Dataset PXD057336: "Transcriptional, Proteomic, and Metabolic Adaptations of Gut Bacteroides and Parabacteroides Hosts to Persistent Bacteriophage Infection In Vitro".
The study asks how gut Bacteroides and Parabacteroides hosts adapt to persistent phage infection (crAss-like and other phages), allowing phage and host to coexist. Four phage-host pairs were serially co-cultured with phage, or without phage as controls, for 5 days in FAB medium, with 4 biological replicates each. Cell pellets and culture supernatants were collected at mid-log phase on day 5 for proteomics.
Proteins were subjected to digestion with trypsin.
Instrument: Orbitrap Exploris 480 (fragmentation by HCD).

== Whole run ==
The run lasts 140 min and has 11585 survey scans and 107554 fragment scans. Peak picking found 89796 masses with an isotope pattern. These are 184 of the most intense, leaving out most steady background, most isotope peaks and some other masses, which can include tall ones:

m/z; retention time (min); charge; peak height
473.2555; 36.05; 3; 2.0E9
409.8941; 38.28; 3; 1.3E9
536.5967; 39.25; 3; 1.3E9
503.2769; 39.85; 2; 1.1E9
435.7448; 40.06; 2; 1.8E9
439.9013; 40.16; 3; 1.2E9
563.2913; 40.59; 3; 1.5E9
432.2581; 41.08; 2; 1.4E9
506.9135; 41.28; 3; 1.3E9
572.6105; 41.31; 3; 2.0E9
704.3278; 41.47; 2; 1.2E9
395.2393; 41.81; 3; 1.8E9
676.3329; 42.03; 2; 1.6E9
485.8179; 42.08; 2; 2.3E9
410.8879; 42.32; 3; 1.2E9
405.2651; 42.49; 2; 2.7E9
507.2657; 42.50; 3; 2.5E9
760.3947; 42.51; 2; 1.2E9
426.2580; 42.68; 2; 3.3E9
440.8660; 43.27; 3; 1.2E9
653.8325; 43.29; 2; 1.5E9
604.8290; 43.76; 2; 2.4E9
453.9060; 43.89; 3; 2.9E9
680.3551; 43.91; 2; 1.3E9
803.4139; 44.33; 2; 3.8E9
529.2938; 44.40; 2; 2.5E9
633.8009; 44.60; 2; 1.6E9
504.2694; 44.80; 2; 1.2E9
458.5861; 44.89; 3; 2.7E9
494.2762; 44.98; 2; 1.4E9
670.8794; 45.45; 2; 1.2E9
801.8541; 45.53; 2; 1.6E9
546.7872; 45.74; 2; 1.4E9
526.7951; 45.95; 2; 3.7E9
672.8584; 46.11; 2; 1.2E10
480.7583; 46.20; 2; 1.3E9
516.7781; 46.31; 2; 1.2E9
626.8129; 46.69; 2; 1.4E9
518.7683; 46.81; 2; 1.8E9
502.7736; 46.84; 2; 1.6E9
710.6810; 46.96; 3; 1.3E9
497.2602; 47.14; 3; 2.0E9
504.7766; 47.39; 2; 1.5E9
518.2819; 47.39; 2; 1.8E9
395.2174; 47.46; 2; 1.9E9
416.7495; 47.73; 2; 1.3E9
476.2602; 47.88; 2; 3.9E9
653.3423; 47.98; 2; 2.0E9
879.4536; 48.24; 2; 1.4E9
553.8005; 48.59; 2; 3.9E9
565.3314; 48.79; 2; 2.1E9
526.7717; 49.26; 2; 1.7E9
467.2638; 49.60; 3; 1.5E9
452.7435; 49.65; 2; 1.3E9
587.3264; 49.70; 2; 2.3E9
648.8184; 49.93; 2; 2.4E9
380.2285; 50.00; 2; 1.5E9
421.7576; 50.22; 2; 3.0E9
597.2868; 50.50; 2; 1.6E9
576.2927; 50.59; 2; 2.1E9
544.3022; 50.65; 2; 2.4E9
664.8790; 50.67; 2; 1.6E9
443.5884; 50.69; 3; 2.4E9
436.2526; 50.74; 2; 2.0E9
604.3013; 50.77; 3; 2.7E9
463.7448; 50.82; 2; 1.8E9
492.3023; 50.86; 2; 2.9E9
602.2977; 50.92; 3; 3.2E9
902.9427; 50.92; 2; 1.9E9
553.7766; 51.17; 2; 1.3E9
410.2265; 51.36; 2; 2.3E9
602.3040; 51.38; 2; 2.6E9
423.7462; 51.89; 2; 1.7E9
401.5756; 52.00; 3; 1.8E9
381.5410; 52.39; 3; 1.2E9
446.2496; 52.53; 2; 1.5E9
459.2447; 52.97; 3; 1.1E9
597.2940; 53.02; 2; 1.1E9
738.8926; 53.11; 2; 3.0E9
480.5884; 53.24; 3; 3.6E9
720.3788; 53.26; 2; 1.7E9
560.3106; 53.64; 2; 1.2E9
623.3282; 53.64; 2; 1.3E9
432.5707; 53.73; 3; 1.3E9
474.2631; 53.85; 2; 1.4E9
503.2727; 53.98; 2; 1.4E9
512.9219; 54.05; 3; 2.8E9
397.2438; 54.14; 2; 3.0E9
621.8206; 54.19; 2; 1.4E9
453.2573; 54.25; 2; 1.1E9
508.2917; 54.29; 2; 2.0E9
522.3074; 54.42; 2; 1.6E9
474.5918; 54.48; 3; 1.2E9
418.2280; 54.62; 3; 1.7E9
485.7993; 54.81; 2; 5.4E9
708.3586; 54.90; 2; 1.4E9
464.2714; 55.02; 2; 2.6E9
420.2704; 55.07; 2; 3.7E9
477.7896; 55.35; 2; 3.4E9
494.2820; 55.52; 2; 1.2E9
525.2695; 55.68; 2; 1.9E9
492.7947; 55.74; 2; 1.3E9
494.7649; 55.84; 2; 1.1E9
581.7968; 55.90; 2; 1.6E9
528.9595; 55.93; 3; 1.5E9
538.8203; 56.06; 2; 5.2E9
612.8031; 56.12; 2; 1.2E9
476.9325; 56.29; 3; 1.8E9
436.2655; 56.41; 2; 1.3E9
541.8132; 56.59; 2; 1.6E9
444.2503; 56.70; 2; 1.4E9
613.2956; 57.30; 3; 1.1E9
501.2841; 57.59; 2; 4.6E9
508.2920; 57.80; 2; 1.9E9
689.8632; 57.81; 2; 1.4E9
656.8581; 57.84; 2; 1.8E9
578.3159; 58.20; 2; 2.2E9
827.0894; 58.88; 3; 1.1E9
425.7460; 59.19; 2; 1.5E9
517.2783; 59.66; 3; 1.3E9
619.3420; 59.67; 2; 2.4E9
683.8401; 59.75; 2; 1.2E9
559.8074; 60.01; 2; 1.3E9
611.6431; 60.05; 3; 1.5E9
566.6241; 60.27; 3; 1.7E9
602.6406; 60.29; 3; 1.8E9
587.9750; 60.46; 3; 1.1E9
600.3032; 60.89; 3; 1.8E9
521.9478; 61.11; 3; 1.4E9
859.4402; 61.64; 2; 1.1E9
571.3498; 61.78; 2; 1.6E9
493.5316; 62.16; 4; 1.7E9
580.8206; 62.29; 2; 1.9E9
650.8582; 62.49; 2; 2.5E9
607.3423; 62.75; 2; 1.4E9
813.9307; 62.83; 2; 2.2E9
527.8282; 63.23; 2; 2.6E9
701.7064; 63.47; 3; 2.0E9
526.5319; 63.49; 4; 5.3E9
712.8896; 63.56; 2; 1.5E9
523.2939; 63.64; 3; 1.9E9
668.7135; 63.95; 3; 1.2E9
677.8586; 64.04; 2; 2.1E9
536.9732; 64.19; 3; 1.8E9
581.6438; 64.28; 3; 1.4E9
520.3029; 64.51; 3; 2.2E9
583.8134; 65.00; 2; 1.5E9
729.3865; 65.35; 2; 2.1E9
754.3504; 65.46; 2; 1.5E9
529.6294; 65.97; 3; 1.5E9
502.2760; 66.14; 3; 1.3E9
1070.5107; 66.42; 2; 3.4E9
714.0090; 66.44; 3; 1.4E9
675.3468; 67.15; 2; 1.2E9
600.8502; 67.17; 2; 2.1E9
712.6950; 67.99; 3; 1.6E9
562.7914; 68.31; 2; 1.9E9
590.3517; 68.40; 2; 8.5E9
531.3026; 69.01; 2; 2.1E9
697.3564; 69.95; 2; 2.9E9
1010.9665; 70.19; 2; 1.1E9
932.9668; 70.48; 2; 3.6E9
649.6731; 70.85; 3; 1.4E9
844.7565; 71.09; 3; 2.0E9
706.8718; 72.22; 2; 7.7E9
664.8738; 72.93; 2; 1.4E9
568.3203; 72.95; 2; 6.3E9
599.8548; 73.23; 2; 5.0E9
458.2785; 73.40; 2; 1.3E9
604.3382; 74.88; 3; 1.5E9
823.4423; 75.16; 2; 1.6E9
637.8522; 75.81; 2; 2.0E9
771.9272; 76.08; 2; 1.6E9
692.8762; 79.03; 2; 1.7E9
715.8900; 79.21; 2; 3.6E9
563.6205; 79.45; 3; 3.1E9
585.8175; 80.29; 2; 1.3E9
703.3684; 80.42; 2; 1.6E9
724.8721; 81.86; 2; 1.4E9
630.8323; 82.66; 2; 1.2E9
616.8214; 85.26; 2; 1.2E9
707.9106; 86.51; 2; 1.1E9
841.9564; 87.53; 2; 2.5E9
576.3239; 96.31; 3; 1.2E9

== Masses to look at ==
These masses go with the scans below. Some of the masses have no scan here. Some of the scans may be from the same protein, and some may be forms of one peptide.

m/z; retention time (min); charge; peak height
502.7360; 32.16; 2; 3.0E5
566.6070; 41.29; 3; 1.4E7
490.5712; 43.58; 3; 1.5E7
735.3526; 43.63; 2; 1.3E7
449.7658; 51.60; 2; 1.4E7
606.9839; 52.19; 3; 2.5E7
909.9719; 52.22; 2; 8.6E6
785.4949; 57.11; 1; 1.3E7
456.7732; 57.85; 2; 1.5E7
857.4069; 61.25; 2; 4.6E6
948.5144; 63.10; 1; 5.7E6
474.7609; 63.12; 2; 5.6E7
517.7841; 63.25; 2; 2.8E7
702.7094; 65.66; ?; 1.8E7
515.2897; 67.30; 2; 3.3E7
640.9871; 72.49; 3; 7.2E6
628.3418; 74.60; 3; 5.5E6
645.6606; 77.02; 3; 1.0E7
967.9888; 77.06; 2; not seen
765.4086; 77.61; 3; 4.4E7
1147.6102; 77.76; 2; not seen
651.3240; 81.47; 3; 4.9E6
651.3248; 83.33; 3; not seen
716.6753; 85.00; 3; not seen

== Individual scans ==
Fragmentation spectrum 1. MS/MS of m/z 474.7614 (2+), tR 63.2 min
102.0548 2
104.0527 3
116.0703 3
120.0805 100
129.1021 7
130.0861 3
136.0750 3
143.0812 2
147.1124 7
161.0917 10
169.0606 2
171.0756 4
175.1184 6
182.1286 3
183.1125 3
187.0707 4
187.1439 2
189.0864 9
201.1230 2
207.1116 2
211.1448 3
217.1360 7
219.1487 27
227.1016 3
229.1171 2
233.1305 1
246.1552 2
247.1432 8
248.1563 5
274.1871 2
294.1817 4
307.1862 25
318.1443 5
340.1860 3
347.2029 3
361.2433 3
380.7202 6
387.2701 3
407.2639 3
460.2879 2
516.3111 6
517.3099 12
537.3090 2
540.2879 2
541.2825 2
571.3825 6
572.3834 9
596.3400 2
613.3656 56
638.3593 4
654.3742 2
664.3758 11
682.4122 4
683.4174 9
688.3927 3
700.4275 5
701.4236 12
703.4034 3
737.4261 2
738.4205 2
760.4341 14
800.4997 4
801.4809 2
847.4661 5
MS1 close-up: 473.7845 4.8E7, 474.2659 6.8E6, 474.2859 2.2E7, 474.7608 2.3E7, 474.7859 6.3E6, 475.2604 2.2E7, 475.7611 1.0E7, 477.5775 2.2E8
Peak labels: {"y1": 175.1184, "y2": 274.1871, "y3": 387.2701, "y4": 516.3111, "y5": 613.3656, "y5(2+)": 307.1862, "y6": 760.4341, "y6(2+)": 380.7202, "y7": 847.4661, "b2": 189.0864, "y5-17": 596.3400, "b2-18": 171.0756, "b3-18": 318.1443, "a2": 161.0917, "internal PE": 227.1016, "internal PEL": 340.1860, "Imm-E": 102.0548, "Imm-F": 120.0805}
Ranking: {"TSFPELVR": 0.99}
From: GDP-mannose 4,6-dehydratase (gmd, A0A412Y6G4, Bacteroides intestinalis)

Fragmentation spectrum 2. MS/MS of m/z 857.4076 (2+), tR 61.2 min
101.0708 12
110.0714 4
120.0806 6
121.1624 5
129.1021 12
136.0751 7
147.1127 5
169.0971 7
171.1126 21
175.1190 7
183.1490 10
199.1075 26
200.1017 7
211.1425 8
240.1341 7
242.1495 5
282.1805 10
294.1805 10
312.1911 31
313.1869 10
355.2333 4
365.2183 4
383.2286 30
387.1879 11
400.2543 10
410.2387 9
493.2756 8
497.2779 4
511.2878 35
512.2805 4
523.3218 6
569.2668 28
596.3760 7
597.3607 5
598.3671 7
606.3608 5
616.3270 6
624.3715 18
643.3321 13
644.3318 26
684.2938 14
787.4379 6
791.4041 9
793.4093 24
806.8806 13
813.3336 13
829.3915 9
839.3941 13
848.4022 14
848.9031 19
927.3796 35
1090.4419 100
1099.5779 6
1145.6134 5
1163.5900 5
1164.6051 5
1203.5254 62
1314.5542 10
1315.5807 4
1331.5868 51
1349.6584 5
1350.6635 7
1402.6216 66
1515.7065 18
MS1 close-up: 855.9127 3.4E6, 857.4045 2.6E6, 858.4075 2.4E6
Peak labels: {"y1": 175.1190, "y5": 569.2668, "y6": 684.2938, "y7": 813.3336, "y8": 927.3796, "y9": 1090.4419, "y10": 1203.5254, "y11": 1331.5868, "y12": 1402.6216, "y13": 1515.7065, "y14(2+)": 806.8806, "b2": 199.1075, "b3": 312.1911, "b4": 383.2286, "b5": 511.2878, "b6": 624.3715, "b7": 787.4379, "y11-17": 1314.5542, "b3-18": 294.1805, "b4-18": 365.2183, "b5-18": 493.2756, "b6-18": 606.3608, "a2": 171.1126, "a4": 355.2333, "a6": 596.3760, "parent-18(2+)": 848.4022, "internal PI-28": 183.1490, "internal AQ": 200.1017, "internal PI": 211.1425, "internal QI": 242.1495, "internal PIA": 282.1805, "internal IAQ": 313.1869, "internal PIAQ": 410.2387, "internal PIAQI": 523.3218, "Imm-Q": 101.0708, "Imm-Y": 136.0751, "parent-18(2+) isotope": 848.9031}
Ranking: {"TPIAQIYNEDGSYSR": 0.99}
From: TonB dependent receptor (BILFYP9_01649, A0A6N2TM74, Bacteroides intestinalis)

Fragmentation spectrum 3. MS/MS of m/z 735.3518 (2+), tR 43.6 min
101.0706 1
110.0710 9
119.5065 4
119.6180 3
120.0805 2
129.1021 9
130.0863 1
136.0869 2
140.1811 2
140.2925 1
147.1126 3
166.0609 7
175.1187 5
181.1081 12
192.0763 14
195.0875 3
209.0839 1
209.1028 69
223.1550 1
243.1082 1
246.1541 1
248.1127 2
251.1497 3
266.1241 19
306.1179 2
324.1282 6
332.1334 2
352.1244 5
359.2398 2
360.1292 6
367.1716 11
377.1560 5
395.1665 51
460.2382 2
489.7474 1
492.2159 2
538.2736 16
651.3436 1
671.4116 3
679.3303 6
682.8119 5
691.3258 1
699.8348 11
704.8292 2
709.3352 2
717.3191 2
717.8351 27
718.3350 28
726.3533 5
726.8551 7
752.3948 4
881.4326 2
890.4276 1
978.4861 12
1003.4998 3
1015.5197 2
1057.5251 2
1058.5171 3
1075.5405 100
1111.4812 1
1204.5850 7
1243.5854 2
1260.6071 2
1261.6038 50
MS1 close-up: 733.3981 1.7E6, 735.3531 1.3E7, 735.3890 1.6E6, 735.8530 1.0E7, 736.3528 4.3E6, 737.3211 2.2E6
Peak labels: {"y1": 175.1187, "y2": 246.1541, "y3": 359.2398, "y5": 651.3436, "y6": 752.3948, "y7": 881.4326, "y8": 978.4861, "y8(2+)": 489.7474, "y9": 1075.5405, "y9(2+)": 538.2736, "y10": 1204.5850, "y11": 1261.6038, "y12(2+)": 699.8348, "b2": 209.1028, "b3": 266.1241, "b4": 395.1665, "b5": 492.2159, "y9-18": 1057.5251, "y9-17": 1058.5171, "y11-18": 1243.5854, "y12-17(2+)": 691.3258, "b3-18": 248.1127, "b4-18": 377.1560, "a2": 181.1081, "a4": 367.1716, "parent-18(2+)": 726.3533, "internal HG": 195.0875, "internal HGE-18": 306.1179, "internal HGE": 324.1282, "Imm-H": 110.0710, "parent-18(2+) isotope": 726.8551}
Ranking: {"AHGEPPETYEIAR": 0.99}
From: 4-hydroxy-3-methylbut-2-enyl diphosphate reductase (ispH, A0A6N2R7W0, Bacteroides intestinalis)

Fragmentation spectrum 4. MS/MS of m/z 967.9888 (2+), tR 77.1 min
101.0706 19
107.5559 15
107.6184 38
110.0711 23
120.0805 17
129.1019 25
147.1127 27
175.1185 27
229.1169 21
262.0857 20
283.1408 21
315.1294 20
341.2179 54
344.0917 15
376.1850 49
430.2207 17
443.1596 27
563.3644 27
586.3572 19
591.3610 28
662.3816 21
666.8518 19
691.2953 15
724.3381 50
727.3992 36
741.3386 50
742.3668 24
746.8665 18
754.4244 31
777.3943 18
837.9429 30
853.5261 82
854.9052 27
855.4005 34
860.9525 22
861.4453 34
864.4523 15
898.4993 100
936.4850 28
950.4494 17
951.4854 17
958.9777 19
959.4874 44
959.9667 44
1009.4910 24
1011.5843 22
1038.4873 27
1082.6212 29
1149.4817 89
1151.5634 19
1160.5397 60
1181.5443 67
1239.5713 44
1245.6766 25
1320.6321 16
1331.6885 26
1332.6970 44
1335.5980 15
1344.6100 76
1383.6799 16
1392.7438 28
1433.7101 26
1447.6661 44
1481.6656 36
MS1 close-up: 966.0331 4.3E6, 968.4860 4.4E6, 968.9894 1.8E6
Peak labels: {"y1": 175.1185, "y6": 662.3816, "y9": 1009.4910, "y11": 1181.5443, "y12": 1344.6100, "y13": 1481.6656, "y13(2+)": 741.3386, "y15(2+)": 854.9052, "b3": 341.2179, "b5": 591.3610, "b6": 754.4244, "b13": 1447.6661, "b13(2+)": 724.3381, "a5": 563.3644, "parent-18(2+)": 958.9777, "Imm-H": 110.0711, "y15(2+) isotope": 855.4005}
Ranking: {"LINLHYGDMTDSSSLIR": 0.99}
From: a variant or close relative of GDP-mannose 4,6-dehydratase (gmd, A0A412Y6G4, Bacteroides intestinalis)

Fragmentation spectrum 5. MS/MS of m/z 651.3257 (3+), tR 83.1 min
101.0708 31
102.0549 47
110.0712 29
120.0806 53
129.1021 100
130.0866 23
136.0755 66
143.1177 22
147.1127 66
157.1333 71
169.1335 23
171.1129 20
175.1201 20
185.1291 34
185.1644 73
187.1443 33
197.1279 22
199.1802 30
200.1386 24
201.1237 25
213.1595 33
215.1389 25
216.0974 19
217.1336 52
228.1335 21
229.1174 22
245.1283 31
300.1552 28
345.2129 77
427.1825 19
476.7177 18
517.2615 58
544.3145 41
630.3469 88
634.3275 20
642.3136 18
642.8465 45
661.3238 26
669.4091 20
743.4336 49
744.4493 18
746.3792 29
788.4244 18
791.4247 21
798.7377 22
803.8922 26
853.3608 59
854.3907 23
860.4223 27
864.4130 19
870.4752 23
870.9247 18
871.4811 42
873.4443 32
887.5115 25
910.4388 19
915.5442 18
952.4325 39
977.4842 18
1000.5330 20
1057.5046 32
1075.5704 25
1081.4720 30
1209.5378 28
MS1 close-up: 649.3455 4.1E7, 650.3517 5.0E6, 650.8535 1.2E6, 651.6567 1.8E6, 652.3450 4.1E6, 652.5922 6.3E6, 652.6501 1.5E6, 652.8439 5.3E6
Peak labels: {"y1": 147.1127, "y3": 345.2129, "y5": 517.2615, "y6": 630.3469, "y7": 743.4336, "y8": 871.4811, "y9": 1000.5330, "b6": 853.3608, "b6(2+)": 427.1825, "b7": 952.4325, "b7(2+)": 476.7177, "b8": 1081.4720, "b9": 1209.5378, "y1-18": 129.1021, "y1-17": 130.0866, "Imm-Q": 101.0708, "Imm-E": 102.0549, "Imm-F": 120.0806, "Imm-Y": 136.0755}
Ranking: {"YFRPC[+57.0215]EVEQLLGDPTK": 0.99}
From: GDP-mannose 4,6-dehydratase (gmd, A0A412Y6G4, Bacteroides intestinalis)

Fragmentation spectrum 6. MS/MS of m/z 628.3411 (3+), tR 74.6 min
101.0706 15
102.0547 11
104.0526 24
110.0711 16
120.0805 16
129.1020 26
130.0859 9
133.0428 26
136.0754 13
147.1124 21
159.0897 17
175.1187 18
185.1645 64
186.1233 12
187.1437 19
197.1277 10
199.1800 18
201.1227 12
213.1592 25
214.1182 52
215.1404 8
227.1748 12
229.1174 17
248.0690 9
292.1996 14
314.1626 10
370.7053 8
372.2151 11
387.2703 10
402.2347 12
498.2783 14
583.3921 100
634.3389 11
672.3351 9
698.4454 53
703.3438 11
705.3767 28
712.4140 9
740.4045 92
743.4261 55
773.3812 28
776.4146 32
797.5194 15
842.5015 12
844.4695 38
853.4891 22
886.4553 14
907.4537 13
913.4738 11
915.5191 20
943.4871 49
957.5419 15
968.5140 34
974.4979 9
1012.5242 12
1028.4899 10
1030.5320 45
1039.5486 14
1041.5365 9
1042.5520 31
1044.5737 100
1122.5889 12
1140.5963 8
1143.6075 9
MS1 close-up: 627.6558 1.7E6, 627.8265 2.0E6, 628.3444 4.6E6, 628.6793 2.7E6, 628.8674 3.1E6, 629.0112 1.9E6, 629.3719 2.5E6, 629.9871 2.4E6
Peak labels: {"y1": 175.1187, "y3": 387.2703, "y5": 583.3921, "y5(2+)": 292.1996, "y6": 743.4261, "y6(2+)": 372.2151, "y7": 844.4695, "y9": 1030.5320, "y10": 1143.6075, "b4": 498.2783, "b5(2+)": 314.1626, "b6": 740.4045, "b6(2+)": 370.7053, "b7": 853.4891, "b8": 968.5140, "b9": 1039.5486, "b10": 1140.5963, "y9-18": 1012.5242, "b10-18": 1122.5889, "a6": 712.4140, "Imm-E": 102.0547, "Imm-C(cam)": 133.0428}
Ranking: {"RNNIEIIDATC[+57.0215]PVVLR": 0.99}
From: 4-hydroxy-3-methylbut-2-enyl diphosphate reductase (ispH, A0A6N2R7W0, Bacteroides intestinalis)
Apparently also in the isolation window: MNKSELISAMAAESGLTK/3 at m/z 627.65, with y1 147.1124, y6 634.3389, b6 703.3438, y7 705.3767, y8 776.4146, y9 907.4537, b9 974.4979

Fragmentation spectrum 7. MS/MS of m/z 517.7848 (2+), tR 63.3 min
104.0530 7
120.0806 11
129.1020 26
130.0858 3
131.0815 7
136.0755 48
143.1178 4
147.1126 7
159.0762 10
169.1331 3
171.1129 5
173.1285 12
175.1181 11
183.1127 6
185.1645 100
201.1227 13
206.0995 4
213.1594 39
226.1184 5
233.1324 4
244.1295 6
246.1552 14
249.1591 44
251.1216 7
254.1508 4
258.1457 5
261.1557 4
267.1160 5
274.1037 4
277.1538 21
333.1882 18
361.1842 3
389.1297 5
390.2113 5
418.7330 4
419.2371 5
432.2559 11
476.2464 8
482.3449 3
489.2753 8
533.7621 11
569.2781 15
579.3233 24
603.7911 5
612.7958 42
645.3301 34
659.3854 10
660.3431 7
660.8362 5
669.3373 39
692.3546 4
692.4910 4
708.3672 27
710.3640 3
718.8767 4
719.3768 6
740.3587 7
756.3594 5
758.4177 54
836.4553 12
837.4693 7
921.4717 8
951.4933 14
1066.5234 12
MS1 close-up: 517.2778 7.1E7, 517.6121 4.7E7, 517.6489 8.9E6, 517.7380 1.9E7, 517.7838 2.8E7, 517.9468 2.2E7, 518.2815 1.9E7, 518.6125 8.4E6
Peak labels: {"y1": 175.1181, "y2": 246.1552, "y3": 361.1842, "y6": 645.3301, "y7": 758.4177, "y8": 921.4717, "b2": 277.1538, "a2": 249.1591, "Imm-Y": 136.0755}
Ranking: {"LYLGNLDAR": 0.99}
From: GDP-mannose 4,6-dehydratase (gmd, A0A412Y6G4, Bacteroides intestinalis)
Apparently also in the isolation window: LVLSADDKEFVGTR/3 at m/z 517.28, with b2 213.1594, y3 333.1882, y4 432.2559, y5 579.3233, y6 708.3672, y7 836.4553

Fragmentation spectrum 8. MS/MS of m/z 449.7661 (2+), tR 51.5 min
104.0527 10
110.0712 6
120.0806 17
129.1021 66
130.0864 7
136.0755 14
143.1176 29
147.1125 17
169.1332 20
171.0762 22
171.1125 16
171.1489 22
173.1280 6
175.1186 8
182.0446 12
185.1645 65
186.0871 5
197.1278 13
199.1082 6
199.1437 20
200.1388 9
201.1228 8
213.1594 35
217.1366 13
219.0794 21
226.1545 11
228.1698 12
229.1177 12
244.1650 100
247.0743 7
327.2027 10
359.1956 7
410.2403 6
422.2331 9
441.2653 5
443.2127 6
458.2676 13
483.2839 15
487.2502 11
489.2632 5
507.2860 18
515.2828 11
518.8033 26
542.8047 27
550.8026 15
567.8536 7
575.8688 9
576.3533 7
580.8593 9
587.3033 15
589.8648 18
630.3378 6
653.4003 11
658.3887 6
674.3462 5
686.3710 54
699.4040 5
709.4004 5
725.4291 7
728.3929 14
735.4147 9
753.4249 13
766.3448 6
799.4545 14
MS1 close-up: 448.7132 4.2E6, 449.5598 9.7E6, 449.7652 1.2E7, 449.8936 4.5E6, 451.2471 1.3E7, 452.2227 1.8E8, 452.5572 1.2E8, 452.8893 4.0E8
Peak labels: {"y1": 147.1125, "y2": 244.1650, "y3": 359.1956, "y5": 587.3033, "y6": 686.3710, "y7": 799.4545, "b2": 213.1594, "b4": 441.2653, "y1-18": 129.1021, "y1-17": 130.0864, "y2-18": 226.1545, "a2": 185.1645, "internal VEVD": 443.2127}
Ranking: {"VLVEVDPK": 0.99}
From: GDP-mannose 4,6-dehydratase (gmd, A0A412Y6G4, Bacteroides intestinalis)

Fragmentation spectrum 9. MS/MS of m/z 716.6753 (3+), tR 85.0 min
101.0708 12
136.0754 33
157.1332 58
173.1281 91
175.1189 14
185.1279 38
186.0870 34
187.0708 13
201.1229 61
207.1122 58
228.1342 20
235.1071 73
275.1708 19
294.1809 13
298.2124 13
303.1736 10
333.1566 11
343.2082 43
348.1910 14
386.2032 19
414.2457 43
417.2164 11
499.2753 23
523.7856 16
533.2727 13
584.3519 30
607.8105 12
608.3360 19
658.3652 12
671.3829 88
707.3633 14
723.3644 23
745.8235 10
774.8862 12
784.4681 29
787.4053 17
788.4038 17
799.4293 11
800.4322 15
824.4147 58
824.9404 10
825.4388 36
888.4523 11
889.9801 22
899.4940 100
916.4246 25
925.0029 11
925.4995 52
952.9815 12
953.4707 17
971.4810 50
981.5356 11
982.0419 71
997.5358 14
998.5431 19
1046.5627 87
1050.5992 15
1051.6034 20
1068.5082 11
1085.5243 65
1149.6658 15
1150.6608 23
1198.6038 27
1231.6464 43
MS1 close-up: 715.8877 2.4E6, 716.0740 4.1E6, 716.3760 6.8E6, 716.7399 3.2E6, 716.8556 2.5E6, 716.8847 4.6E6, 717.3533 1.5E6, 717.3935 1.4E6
Peak labels: no assignments
Ranking: unknown
Part of the spectrum fits: SIGQFNLSGIAPAR/2 at m/z 715.89, with y1 175.1189, b2 201.1229, y3 343.2082, b4 386.2032, y4 414.2457, b5 533.2727, y6 584.3519, y7 671.3829, y8 784.4681

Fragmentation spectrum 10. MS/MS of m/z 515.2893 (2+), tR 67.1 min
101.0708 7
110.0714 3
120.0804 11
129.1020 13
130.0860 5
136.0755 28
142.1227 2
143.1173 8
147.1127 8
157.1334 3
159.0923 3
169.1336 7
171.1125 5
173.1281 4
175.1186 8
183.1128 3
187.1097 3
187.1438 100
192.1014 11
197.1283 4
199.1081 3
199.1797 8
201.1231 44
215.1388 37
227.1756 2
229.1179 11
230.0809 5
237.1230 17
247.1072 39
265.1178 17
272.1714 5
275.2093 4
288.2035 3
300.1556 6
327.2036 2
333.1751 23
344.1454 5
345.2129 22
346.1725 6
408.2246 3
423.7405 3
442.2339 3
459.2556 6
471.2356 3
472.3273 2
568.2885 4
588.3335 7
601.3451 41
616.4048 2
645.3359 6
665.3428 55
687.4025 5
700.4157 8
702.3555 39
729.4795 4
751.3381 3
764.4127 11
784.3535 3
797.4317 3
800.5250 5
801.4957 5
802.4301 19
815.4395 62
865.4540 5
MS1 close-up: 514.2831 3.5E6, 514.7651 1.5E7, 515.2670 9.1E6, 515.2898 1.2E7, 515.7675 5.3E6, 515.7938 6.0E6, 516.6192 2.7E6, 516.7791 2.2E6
Peak labels: {"y1": 147.1127, "y3": 345.2129, "y4": 459.2556, "y5": 645.3359, "y6": 702.3555, "y7": 815.4395, "y7(2+)": 408.2246, "b2": 215.1388, "y1-18": 129.1020, "y1-17": 130.0860, "y3-18": 327.2036, "y4-17": 442.2339, "y7-18": 797.4317, "b2-18": 197.1283, "b7-18": 764.4127, "b8-18": 865.4540, "a2": 187.1438, "internal LGWN": 471.2356, "Imm-W": 159.0923}
Ranking: {"TLLGWNPTK": 0.99}
From: GDP-mannose 4,6-dehydratase (gmd, A0A412Y6G4, Bacteroides intestinalis)

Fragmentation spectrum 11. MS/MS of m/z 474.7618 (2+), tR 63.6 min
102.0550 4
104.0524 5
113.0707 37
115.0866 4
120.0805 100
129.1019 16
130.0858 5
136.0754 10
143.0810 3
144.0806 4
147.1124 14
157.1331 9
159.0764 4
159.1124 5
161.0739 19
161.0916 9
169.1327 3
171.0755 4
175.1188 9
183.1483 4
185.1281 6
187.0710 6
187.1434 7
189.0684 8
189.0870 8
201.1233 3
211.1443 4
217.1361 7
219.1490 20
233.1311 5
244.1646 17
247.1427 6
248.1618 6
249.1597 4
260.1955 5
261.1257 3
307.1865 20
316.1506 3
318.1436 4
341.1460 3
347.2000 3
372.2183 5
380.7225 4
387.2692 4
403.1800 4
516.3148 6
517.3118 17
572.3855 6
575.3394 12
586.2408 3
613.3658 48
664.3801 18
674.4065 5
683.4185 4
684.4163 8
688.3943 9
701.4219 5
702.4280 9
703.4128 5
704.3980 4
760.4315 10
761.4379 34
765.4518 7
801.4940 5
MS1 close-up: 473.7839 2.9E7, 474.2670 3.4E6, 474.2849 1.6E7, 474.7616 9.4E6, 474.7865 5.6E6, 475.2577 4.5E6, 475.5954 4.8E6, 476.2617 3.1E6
Same precursor as scan 1 and at about the same time. The peaks in common include that scan's b2, y1, y3, y4, y5, y5(2+), y6 and y6(2+).
Peak labels: {"y1": 175.1188, "y3": 387.2692, "y4": 516.3148, "y5": 613.3658, "y5(2+)": 307.1865, "y6": 760.4315, "y6(2+)": 380.7225, "b2": 189.0870, "b2-18": 171.0755, "b3-18": 318.1436, "a2": 161.0916, "Imm-E": 102.0550, "Imm-F": 120.0805}
Ranking: {"TSFPELVR": 0.99}
From: GDP-mannose 4,6-dehydratase (gmd, A0A412Y6G4, Bacteroides intestinalis)

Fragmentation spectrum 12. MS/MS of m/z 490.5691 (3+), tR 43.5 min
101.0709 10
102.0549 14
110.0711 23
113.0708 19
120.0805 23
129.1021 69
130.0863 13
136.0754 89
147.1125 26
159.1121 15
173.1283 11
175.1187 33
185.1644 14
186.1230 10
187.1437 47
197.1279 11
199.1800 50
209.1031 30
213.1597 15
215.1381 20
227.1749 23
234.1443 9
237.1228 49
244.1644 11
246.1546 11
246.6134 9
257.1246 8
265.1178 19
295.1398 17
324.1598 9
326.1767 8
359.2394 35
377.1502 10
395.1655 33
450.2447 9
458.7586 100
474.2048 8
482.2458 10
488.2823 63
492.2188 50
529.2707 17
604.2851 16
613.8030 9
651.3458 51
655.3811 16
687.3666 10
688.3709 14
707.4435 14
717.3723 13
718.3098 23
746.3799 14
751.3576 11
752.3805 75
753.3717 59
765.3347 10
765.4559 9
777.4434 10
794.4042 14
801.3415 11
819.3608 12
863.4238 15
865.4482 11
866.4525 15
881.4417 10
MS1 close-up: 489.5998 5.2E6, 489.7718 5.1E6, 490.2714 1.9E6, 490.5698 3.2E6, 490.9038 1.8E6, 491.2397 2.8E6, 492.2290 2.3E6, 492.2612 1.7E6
The same neutral mass as scan 3, in a different charge state and at about the same time. Shared peaks include that scan's b2, b4, b5, y1, y2, y3, y5 and y7.
Peak labels: {"y1": 175.1187, "y2": 246.1546, "y3": 359.2394, "y4": 488.2823, "y5": 651.3458, "y5(2+)": 326.1767, "y7": 881.4417, "b2": 209.1031, "b4": 395.1655, "b5": 492.2188, "b5(2+)": 246.6134, "b6(2+)": 295.1398, "b7": 718.3098, "b8": 819.3608, "y7-18": 863.4238, "y9-18(2+)": 529.2707, "b5-18": 474.2048, "internal TY-28": 237.1228, "internal TY": 265.1178, "Imm-E": 102.0549, "Imm-H": 110.0711, "Imm-Y": 136.0754}
Ranking: {"AHGEPPETYEIAR": 0.99}
From: 4-hydroxy-3-methylbut-2-enyl diphosphate reductase (ispH, A0A6N2R7W0, Bacteroides intestinalis)

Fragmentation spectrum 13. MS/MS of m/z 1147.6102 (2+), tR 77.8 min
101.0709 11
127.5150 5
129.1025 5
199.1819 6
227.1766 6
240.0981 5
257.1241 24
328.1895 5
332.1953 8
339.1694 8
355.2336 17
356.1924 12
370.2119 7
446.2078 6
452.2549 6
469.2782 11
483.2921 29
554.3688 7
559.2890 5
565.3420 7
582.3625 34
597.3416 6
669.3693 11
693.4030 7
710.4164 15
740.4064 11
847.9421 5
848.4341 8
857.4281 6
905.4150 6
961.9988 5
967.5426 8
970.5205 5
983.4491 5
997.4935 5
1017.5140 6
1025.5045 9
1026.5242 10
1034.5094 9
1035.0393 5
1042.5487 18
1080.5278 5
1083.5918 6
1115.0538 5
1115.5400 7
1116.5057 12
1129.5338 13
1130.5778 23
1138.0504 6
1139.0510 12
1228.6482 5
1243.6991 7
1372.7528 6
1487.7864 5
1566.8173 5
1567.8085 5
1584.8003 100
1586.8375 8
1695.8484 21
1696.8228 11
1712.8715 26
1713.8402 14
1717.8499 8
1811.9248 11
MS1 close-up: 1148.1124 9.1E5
Peak labels: {"y6": 669.3693, "y7": 740.4064, "y9": 967.5426, "y10": 1130.5778, "y11": 1243.6991, "y14": 1584.8003, "y15": 1712.8715, "y16": 1811.9248, "y18(2+)": 1034.5094, "b2": 227.1766, "b3": 355.2336, "b4": 483.2921, "b5": 582.3625, "b6": 710.4164, "y1-18": 129.1025, "y4-18": 452.2549, "y14-18": 1566.8173, "y15-17": 1695.8484, "y15-18(2+)": 847.9421, "y15-17(2+)": 848.4341, "y17-17(2+)": 961.9988, "y18-18(2+)": 1025.5045, "b5-17": 565.3420, "b6-17": 693.4030, "a2": 199.1819, "a5": 554.3688, "internal QQ": 257.1241, "internal QQV": 356.1924, "internal IQQ": 370.2119, "internal IQQV": 469.2782, "Imm-Q": 101.0709, "y14-18 isotope": 1567.8085}
Ranking: {"IIQQVQPDEIYNLAAQSHVK": 0.99}
From: GDP-mannose 4,6-dehydratase (gmd, A0A412Y6G4, Bacteroides intestinalis)

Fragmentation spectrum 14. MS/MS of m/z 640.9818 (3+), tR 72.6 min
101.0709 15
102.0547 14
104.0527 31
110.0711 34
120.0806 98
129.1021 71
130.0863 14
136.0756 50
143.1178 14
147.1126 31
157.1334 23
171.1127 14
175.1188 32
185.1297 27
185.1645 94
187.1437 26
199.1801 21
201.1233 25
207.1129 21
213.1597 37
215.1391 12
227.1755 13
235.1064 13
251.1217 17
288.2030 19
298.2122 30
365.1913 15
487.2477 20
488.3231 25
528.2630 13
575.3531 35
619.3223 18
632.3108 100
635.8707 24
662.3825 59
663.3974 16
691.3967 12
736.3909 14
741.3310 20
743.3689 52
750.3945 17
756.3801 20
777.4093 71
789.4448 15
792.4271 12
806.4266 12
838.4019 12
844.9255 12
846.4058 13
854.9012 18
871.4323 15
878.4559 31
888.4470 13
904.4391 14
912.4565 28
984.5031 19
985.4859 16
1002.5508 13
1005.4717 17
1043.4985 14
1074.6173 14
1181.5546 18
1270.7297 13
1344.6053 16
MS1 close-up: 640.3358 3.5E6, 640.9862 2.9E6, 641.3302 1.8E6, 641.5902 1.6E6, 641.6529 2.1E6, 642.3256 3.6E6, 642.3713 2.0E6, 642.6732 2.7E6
Peak labels: {"y1": 175.1188, "y2": 288.2030, "y4": 488.3231, "y5": 575.3531, "y6": 662.3825, "y7": 777.4093, "y8": 878.4559, "y11": 1181.5546, "y12": 1344.6053, "y13(2+)": 741.3310, "y15(2+)": 854.9012, "y16(2+)": 904.4391, "b2": 213.1597, "b8": 912.4565, "b9": 1043.4985, "a2": 185.1645, "internal NLH": 365.1913, "Imm-M": 104.0527, "Imm-H": 110.0711, "Imm-Y": 136.0756}
Ranking: {"LVNLHYGDMTDSSSLIR": 0.90}
From: GDP-mannose 4,6-dehydratase (gmd, A0A412Y6G4, Bacteroides intestinalis)

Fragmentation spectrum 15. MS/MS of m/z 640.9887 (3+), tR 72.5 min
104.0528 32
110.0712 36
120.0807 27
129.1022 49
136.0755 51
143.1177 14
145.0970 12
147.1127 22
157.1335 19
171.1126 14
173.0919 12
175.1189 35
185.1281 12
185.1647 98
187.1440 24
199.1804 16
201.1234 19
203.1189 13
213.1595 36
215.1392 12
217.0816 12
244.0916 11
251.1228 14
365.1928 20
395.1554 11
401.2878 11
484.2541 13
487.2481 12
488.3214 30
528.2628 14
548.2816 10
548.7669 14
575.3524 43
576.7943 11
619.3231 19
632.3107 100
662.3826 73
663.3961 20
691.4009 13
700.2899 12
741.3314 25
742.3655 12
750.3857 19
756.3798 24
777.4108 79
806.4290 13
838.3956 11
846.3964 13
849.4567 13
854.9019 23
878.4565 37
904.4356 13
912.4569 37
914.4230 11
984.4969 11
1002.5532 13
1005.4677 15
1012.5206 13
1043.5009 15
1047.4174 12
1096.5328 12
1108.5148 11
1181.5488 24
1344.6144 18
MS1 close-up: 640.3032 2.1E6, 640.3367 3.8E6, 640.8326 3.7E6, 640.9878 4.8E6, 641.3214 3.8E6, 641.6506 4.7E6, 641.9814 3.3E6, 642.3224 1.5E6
Same precursor as scan 14 and at about the same time. Shared peaks include that scan's y6, y7, y8, y11, y12, y13(2+), y15(2+) and y16(2+).
Peak labels: {"y1": 175.1189, "y3": 401.2878, "y4": 488.3214, "y5": 575.3524, "y6": 662.3826, "y7": 777.4108, "y8": 878.4565, "y11": 1181.5488, "y12": 1344.6144, "y13(2+)": 741.3314, "y15(2+)": 854.9019, "y16(2+)": 904.4356, "b2": 213.1595, "b8": 912.4569, "b9": 1043.5009, "y15-17(2+)": 846.3964, "a2": 185.1647, "internal SL": 201.1234, "internal TD": 217.0816, "internal NLH": 365.1928, "Imm-M": 104.0528, "Imm-H": 110.0712, "Imm-Y": 136.0755}
Ranking: {"LVNLHYGDMTDSSSLIR": 0.99}
From: GDP-mannose 4,6-dehydratase (gmd, A0A412Y6G4, Bacteroides intestinalis)

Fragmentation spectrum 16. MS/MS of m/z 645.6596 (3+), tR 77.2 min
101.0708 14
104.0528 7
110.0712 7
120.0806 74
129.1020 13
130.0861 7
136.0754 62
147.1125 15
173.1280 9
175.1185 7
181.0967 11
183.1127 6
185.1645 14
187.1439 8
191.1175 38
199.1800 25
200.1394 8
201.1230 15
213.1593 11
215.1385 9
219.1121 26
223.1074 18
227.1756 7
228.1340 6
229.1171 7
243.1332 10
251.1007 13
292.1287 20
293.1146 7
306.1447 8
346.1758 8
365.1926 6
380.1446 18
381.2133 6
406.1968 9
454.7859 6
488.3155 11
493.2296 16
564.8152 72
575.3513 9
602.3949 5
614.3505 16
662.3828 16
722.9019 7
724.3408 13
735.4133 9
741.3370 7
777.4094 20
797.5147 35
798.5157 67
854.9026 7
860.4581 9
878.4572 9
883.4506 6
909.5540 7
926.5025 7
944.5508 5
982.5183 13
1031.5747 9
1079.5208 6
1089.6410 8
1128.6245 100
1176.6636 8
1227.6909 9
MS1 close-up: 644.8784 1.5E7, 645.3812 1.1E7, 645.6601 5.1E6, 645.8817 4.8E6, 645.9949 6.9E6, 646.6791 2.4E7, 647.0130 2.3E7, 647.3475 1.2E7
The same neutral mass as scan 4, at another charge and at about the same time. The peaks in common include that scan's y1, y6, y13(2+) and y15(2+).
Peak labels: {"y1": 175.1185, "y4": 488.3155, "y5": 575.3513, "y6": 662.3828, "y7": 777.4094, "y8": 878.4572, "y13(2+)": 741.3370, "y15(2+)": 854.9026, "b2": 227.1756, "a2": 199.1800, "internal NLH": 365.1926, "Imm-M": 104.0528, "Imm-H": 110.0712, "Imm-Y": 136.0754}
Ranking: {"LINLHYGDMTDSSSLIR": 0.99}
From: a variant or close relative of GDP-mannose 4,6-dehydratase (gmd, A0A412Y6G4, Bacteroides intestinalis)

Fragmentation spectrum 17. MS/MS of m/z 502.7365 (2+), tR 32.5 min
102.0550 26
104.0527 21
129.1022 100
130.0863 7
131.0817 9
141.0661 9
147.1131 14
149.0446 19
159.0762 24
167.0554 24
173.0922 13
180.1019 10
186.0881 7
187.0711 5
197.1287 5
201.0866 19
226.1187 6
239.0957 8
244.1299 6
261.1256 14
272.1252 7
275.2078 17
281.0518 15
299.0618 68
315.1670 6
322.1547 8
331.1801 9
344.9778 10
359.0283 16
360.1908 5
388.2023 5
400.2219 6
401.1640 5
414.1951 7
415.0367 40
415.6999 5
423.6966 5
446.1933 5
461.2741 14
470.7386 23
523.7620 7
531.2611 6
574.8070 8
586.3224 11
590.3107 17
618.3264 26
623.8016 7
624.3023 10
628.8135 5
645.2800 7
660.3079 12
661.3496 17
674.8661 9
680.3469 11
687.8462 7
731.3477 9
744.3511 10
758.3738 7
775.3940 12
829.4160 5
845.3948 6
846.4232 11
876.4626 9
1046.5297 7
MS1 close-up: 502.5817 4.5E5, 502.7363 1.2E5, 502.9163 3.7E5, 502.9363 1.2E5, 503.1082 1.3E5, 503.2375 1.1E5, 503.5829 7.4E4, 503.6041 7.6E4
Peak labels: {"y2": 322.1547, "y5": 645.2800, "y6": 744.3511, "y7(2+)": 446.1933, "b2": 261.1256, "b3": 360.1908, "y6-64": 680.3469, "y7-64(2+)": 414.1951, "b2-64": 197.1287, "parent-64(2+)": 470.7386, "Imm-M": 104.0527}
Ranking: {"IM[+15.9949]VAHDM[+15.9949]R": 0.90}
From: GDP-mannose 4,6-dehydratase (gmd, A0A412Y6G4, Bacteroides intestinalis)

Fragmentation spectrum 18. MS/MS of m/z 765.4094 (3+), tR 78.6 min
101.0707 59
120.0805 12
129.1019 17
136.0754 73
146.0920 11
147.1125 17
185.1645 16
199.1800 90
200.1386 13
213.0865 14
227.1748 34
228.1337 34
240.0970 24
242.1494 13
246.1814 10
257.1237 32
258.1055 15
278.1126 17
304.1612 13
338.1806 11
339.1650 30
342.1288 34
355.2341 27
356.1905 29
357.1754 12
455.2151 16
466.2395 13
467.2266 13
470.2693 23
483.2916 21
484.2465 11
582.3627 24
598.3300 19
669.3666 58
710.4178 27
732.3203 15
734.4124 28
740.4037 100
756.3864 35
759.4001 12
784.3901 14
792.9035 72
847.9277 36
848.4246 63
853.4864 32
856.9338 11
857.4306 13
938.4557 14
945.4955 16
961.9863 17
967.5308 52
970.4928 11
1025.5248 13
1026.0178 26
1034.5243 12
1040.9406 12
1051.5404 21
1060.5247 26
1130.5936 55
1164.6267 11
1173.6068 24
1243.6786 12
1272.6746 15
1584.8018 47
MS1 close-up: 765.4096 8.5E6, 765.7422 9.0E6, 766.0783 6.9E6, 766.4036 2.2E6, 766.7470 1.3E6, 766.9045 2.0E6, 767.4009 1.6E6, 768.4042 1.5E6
Same neutral mass as scan 13, in a different charge state. Shared peaks include that scan's b6, y6, y7, y9, y10, y11, y14 and y18(2+).
Peak labels: {"y1": 147.1125, "y2": 246.1814, "y4": 470.2693, "y5": 598.3300, "y6": 669.3666, "y7": 740.4037, "y8": 853.4864, "y9": 967.5308, "y10": 1130.5936, "y11": 1243.6786, "y14": 1584.8018, "y14(2+)": 792.9035, "y15(2+)": 856.9338, "y17(2+)": 970.4928, "y18(2+)": 1034.5243, "b2": 227.1748, "b3": 355.2341, "b4": 483.2916, "b5": 582.3627, "b6": 710.4178, "b9": 1051.5404, "b10": 1164.6267, "y1-18": 129.1019, "y14-17(2+)": 784.3901, "y15-18(2+)": 847.9277, "y15-17(2+)": 848.4246, "y17-17(2+)": 961.9863, "y18-18(2+)": 1025.5248, "y18-17(2+)": 1026.0178, "a2": 199.1800, "parent-18(3+)": 759.4001, "internal QV-28": 200.1386, "internal PD": 213.0865, "internal QV": 228.1337, "internal IQ": 242.1494, "internal QQ": 257.1237, "internal YN": 278.1126, "internal PDE": 342.1288, "internal QQV": 356.1905, "internal PDEI": 455.2151, "internal PDEIYN": 732.3203, "Imm-Q": 101.0707, "Imm-Y": 136.0754, "y15(2+) isotope": 857.4306}
Ranking: {"IIQQVQPDEIYNLAAQSHVK": 0.99}
From: GDP-mannose 4,6-dehydratase (gmd, A0A412Y6G4, Bacteroides intestinalis)

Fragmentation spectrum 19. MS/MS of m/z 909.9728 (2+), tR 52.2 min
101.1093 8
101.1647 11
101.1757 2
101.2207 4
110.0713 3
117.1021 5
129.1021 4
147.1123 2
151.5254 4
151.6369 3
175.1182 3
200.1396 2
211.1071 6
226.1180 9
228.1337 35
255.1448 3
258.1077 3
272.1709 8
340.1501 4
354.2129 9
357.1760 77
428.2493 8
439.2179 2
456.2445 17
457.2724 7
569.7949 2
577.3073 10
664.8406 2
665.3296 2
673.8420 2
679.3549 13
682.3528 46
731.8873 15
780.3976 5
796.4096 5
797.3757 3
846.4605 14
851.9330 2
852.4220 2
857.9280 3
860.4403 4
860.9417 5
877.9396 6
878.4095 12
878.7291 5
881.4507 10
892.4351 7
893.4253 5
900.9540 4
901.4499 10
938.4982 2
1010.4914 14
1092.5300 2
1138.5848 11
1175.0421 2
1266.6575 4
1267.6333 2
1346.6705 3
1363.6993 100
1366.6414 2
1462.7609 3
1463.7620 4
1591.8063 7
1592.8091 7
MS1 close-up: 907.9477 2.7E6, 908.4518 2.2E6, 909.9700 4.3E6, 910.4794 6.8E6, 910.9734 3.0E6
Peak labels: {"y1": 175.1182, "y2": 272.1709, "y5": 679.3549, "y6": 780.3976, "y7": 881.4507, "y8": 1010.4914, "y9": 1138.5848, "y9(2+)": 569.7949, "y11": 1363.6993, "y11(2+)": 682.3528, "y12": 1462.7609, "y12(2+)": 731.8873, "y13": 1591.8063, "y13(2+)": 796.4096, "y14(2+)": 860.4403, "b2": 228.1337, "b3": 357.1760, "b4": 456.2445, "b8": 938.4982, "y2-17": 255.1448, "y11-17": 1346.6705, "y11-17(2+)": 673.8420, "b2-17": 211.1071, "b3-17": 340.1501, "b4-17": 439.2179, "a2": 200.1396, "a4": 428.2493, "parent-17(2+)": 901.4499, "internal PQ": 226.1180, "internal QE": 258.1077, "internal PQK": 354.2129, "y14(2+) isotope": 860.9417, "y12 isotope": 1463.7620, "y13 isotope": 1592.8091}
Ranking: {"VQEVPQKETTPFYPR": 0.99}
From: a variant or close relative of GDP-mannose 4,6-dehydratase (gmd, A0A412Y6G4, Bacteroides intestinalis)

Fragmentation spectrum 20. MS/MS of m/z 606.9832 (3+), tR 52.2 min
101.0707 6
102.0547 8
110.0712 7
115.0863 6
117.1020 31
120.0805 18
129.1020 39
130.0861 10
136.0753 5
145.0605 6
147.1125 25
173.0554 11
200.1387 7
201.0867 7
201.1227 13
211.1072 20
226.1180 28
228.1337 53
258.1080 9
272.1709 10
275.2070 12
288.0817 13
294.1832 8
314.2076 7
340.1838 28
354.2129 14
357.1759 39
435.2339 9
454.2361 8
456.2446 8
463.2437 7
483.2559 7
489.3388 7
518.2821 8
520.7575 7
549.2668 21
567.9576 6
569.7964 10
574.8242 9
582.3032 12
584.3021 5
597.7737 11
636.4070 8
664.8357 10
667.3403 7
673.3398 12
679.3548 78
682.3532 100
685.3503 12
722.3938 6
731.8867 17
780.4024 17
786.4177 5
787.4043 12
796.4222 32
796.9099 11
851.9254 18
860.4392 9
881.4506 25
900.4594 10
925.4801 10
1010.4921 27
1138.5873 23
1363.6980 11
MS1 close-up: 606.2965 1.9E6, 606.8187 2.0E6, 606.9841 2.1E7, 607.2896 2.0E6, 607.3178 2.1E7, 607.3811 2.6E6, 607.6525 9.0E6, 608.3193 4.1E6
Same neutral mass as scan 19, in a different charge state and at about the same time. Shared peaks include that scan's y7, y8, y9, y9(2+), y11, y11(2+), y12(2+) and y14(2+).
Peak labels: {"y2": 272.1709, "y3": 435.2339, "y4": 582.3032, "y5": 679.3548, "y5(2+)": 340.1838, "y6": 780.4024, "y7": 881.4506, "y8": 1010.4921, "y9": 1138.5873, "y9(2+)": 569.7964, "y11": 1363.6980, "y11(2+)": 682.3532, "y12(2+)": 731.8867, "y14(2+)": 860.4392, "b2": 228.1337, "b3": 357.1759, "b4": 456.2446, "y13-18(2+)": 787.4043, "y14-17(2+)": 851.9254, "b2-17": 211.1072, "a2": 200.1387, "internal PQ": 226.1180, "internal QE": 258.1080, "internal PQK": 354.2129, "internal PQKE": 483.2559, "internal PQKET": 584.3021, "internal PQKETT": 685.3503, "Imm-Q": 101.0707, "Imm-E": 102.0547, "Imm-F": 120.0805, "Imm-Y": 136.0753}
Ranking: {"VQEVPQKETTPFYPR": 0.99}
From: a variant or close relative of GDP-mannose 4,6-dehydratase (gmd, A0A412Y6G4, Bacteroides intestinalis)

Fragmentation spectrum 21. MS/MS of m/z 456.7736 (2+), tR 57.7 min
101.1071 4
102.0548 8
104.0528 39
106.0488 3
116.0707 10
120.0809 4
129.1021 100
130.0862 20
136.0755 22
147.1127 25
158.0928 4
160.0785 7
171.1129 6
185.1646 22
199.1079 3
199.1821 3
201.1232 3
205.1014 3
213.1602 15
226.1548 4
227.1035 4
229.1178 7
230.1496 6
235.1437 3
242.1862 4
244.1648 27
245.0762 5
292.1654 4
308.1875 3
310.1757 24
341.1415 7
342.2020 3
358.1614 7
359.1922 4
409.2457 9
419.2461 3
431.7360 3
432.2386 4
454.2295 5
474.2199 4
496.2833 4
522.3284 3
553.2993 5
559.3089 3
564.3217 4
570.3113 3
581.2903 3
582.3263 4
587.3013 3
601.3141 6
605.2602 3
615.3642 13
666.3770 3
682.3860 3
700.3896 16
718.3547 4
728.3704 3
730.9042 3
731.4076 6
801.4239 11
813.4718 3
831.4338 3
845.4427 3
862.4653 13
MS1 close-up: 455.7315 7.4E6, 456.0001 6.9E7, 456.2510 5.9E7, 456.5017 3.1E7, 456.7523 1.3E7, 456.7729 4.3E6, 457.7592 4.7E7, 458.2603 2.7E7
Peak labels: {"y1": 147.1127, "y2": 244.1648, "y3": 359.1922, "y5": 601.3141, "y6": 700.3896, "y7": 813.4718, "b2": 213.1602, "y1-18": 129.1021, "y1-17": 130.0862, "y2-18": 226.1548, "y6-18": 682.3860, "a2": 185.1646, "internal LVE": 342.2020, "internal EID": 358.1614, "Imm-K": 101.1071, "Imm-E": 102.0548}
Ranking: {"VLVEIDPK": 0.99}
From: a variant or close relative of GDP-mannose 4,6-dehydratase (gmd, A0A412Y6G4, Bacteroides intestinalis)
Apparently also in the isolation window: MTKEDIIKPENLVYK/4 at m/z 456.00, with y2 310.1757, y3 409.2457, y4 522.3284, b5 605.2602, y7 862.4653

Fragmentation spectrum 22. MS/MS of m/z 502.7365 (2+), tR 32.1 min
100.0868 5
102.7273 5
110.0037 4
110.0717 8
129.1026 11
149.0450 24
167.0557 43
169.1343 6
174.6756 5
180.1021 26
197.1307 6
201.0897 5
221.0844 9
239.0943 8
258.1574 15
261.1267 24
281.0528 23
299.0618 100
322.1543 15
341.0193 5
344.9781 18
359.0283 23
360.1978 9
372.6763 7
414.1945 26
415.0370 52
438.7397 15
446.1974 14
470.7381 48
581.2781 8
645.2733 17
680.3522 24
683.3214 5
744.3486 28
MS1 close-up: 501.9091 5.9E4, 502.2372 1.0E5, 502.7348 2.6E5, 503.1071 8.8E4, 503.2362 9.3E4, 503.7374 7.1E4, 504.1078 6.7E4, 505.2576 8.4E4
Same precursor as scan 17 and at about the same time. The peaks in common include that scan's b2, b3, y2, y5, y6 and y7(2+).
Peak labels: {"y2": 322.1543, "y5": 645.2733, "y6": 744.3486, "y6(2+)": 372.6763, "y7(2+)": 446.1974, "b2": 261.1267, "b3": 360.1978, "b6": 683.3214, "y2-64": 258.1574, "y5-64": 581.2781, "y6-64": 680.3522, "y7-64(2+)": 414.1945, "b2-64": 197.1307, "parent-64(2+)": 470.7381, "Imm-H": 110.0717}
Ranking: {"IM[+15.9949]VAHDM[+15.9949]R": 0.99}
From: GDP-mannose 4,6-dehydratase (gmd, A0A412Y6G4, Bacteroides intestinalis)

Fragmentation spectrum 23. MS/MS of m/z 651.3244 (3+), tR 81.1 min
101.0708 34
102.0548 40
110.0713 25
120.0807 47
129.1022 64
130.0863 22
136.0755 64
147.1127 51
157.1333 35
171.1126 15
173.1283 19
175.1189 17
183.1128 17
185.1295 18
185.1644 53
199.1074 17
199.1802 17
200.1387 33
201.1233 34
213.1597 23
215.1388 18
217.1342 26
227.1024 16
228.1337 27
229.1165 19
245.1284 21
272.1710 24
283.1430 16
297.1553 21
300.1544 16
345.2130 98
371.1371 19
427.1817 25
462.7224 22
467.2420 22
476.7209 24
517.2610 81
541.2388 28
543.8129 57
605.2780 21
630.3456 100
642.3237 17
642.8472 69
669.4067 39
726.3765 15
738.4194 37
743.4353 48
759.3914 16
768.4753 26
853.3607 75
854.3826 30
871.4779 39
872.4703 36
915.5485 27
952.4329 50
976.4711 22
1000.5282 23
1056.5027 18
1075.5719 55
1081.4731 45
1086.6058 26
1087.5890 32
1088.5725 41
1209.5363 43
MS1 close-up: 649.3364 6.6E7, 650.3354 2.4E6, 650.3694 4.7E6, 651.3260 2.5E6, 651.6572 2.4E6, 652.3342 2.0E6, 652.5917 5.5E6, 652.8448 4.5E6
Same precursor as scan 5, but 2 min earlier. The peaks in common include scan 5's b9, y1, y3, y5, y6, y7, y8 and y9.
Peak labels: {"y1": 147.1127, "y3": 345.2130, "y5": 517.2610, "y6": 630.3456, "y7": 743.4353, "y8": 871.4779, "y9": 1000.5282, "b3": 467.2420, "b6": 853.3607, "b6(2+)": 427.1817, "b7": 952.4329, "b7(2+)": 476.7209, "b8": 1081.4731, "b8(2+)": 541.2388, "b9": 1209.5363, "b9(2+)": 605.2780, "y1-18": 129.1022, "y1-17": 130.0863, "a2": 283.1430, "internal LG": 171.1126, "internal PT": 199.1074, "internal EV-28": 201.1233, "internal EV": 229.1165, "Imm-Q": 101.0708, "Imm-E": 102.0548, "Imm-F": 120.0807, "Imm-Y": 136.0755}
Ranking: {"YFRPC[+57.0215]EVEQLLGDPTK": 0.99}
From: GDP-mannose 4,6-dehydratase (gmd, A0A412Y6G4, Bacteroides intestinalis)

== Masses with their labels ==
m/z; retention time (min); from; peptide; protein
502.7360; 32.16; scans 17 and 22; IM[+15.9949]VAHDM[+15.9949]R; gmd
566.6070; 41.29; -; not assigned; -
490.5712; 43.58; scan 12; AHGEPPETYEIAR; ispH
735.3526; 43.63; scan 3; AHGEPPETYEIAR; ispH
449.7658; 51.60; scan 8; VLVEVDPK; gmd
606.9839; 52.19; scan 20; VQEVPQKETTPFYPR; a variant or close relative of gmd
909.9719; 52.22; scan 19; VQEVPQKETTPFYPR; a variant or close relative of gmd
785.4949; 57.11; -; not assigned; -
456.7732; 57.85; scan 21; VLVEIDPK; a variant or close relative of gmd
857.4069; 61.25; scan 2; TPIAQIYNEDGSYSR; TonB dependent receptor (A0A6N2TM74)
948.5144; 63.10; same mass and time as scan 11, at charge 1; TSFPELVR; gmd
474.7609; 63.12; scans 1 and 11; TSFPELVR; gmd
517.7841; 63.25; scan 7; LYLGNLDAR; gmd
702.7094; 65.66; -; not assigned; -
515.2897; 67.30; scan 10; TLLGWNPTK; gmd
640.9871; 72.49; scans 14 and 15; LVNLHYGDMTDSSSLIR; gmd
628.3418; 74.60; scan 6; RNNIEIIDATC[+57.0215]PVVLR; ispH
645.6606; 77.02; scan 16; LINLHYGDMTDSSSLIR; a variant or close relative of gmd
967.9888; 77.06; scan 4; LINLHYGDMTDSSSLIR; a variant or close relative of gmd
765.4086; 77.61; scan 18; IIQQVQPDEIYNLAAQSHVK; gmd
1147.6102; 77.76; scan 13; IIQQVQPDEIYNLAAQSHVK; gmd
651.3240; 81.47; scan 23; YFRPC[+57.0215]EVEQLLGDPTK; gmd
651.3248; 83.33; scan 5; YFRPC[+57.0215]EVEQLLGDPTK; gmd
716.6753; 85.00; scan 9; not assigned; -

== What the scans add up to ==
- Scans 1, 4, 5, 7, 8, 10, 11, 13, 14, 15, 16, 17, 18, 19, 20, 21, 22 and 23: 11 peptides of GDP-mannose 4,6-dehydratase (gmd, A0A412Y6G4, Bacteroides intestinalis) or of its close relatives.
- Scans 3, 6 and 12: 2 peptides of 4-hydroxy-3-methylbut-2-enyl diphosphate reductase (ispH, A0A6N2R7W0, Bacteroides intestinalis). These scans cover residues 74-102 of its 290 residues.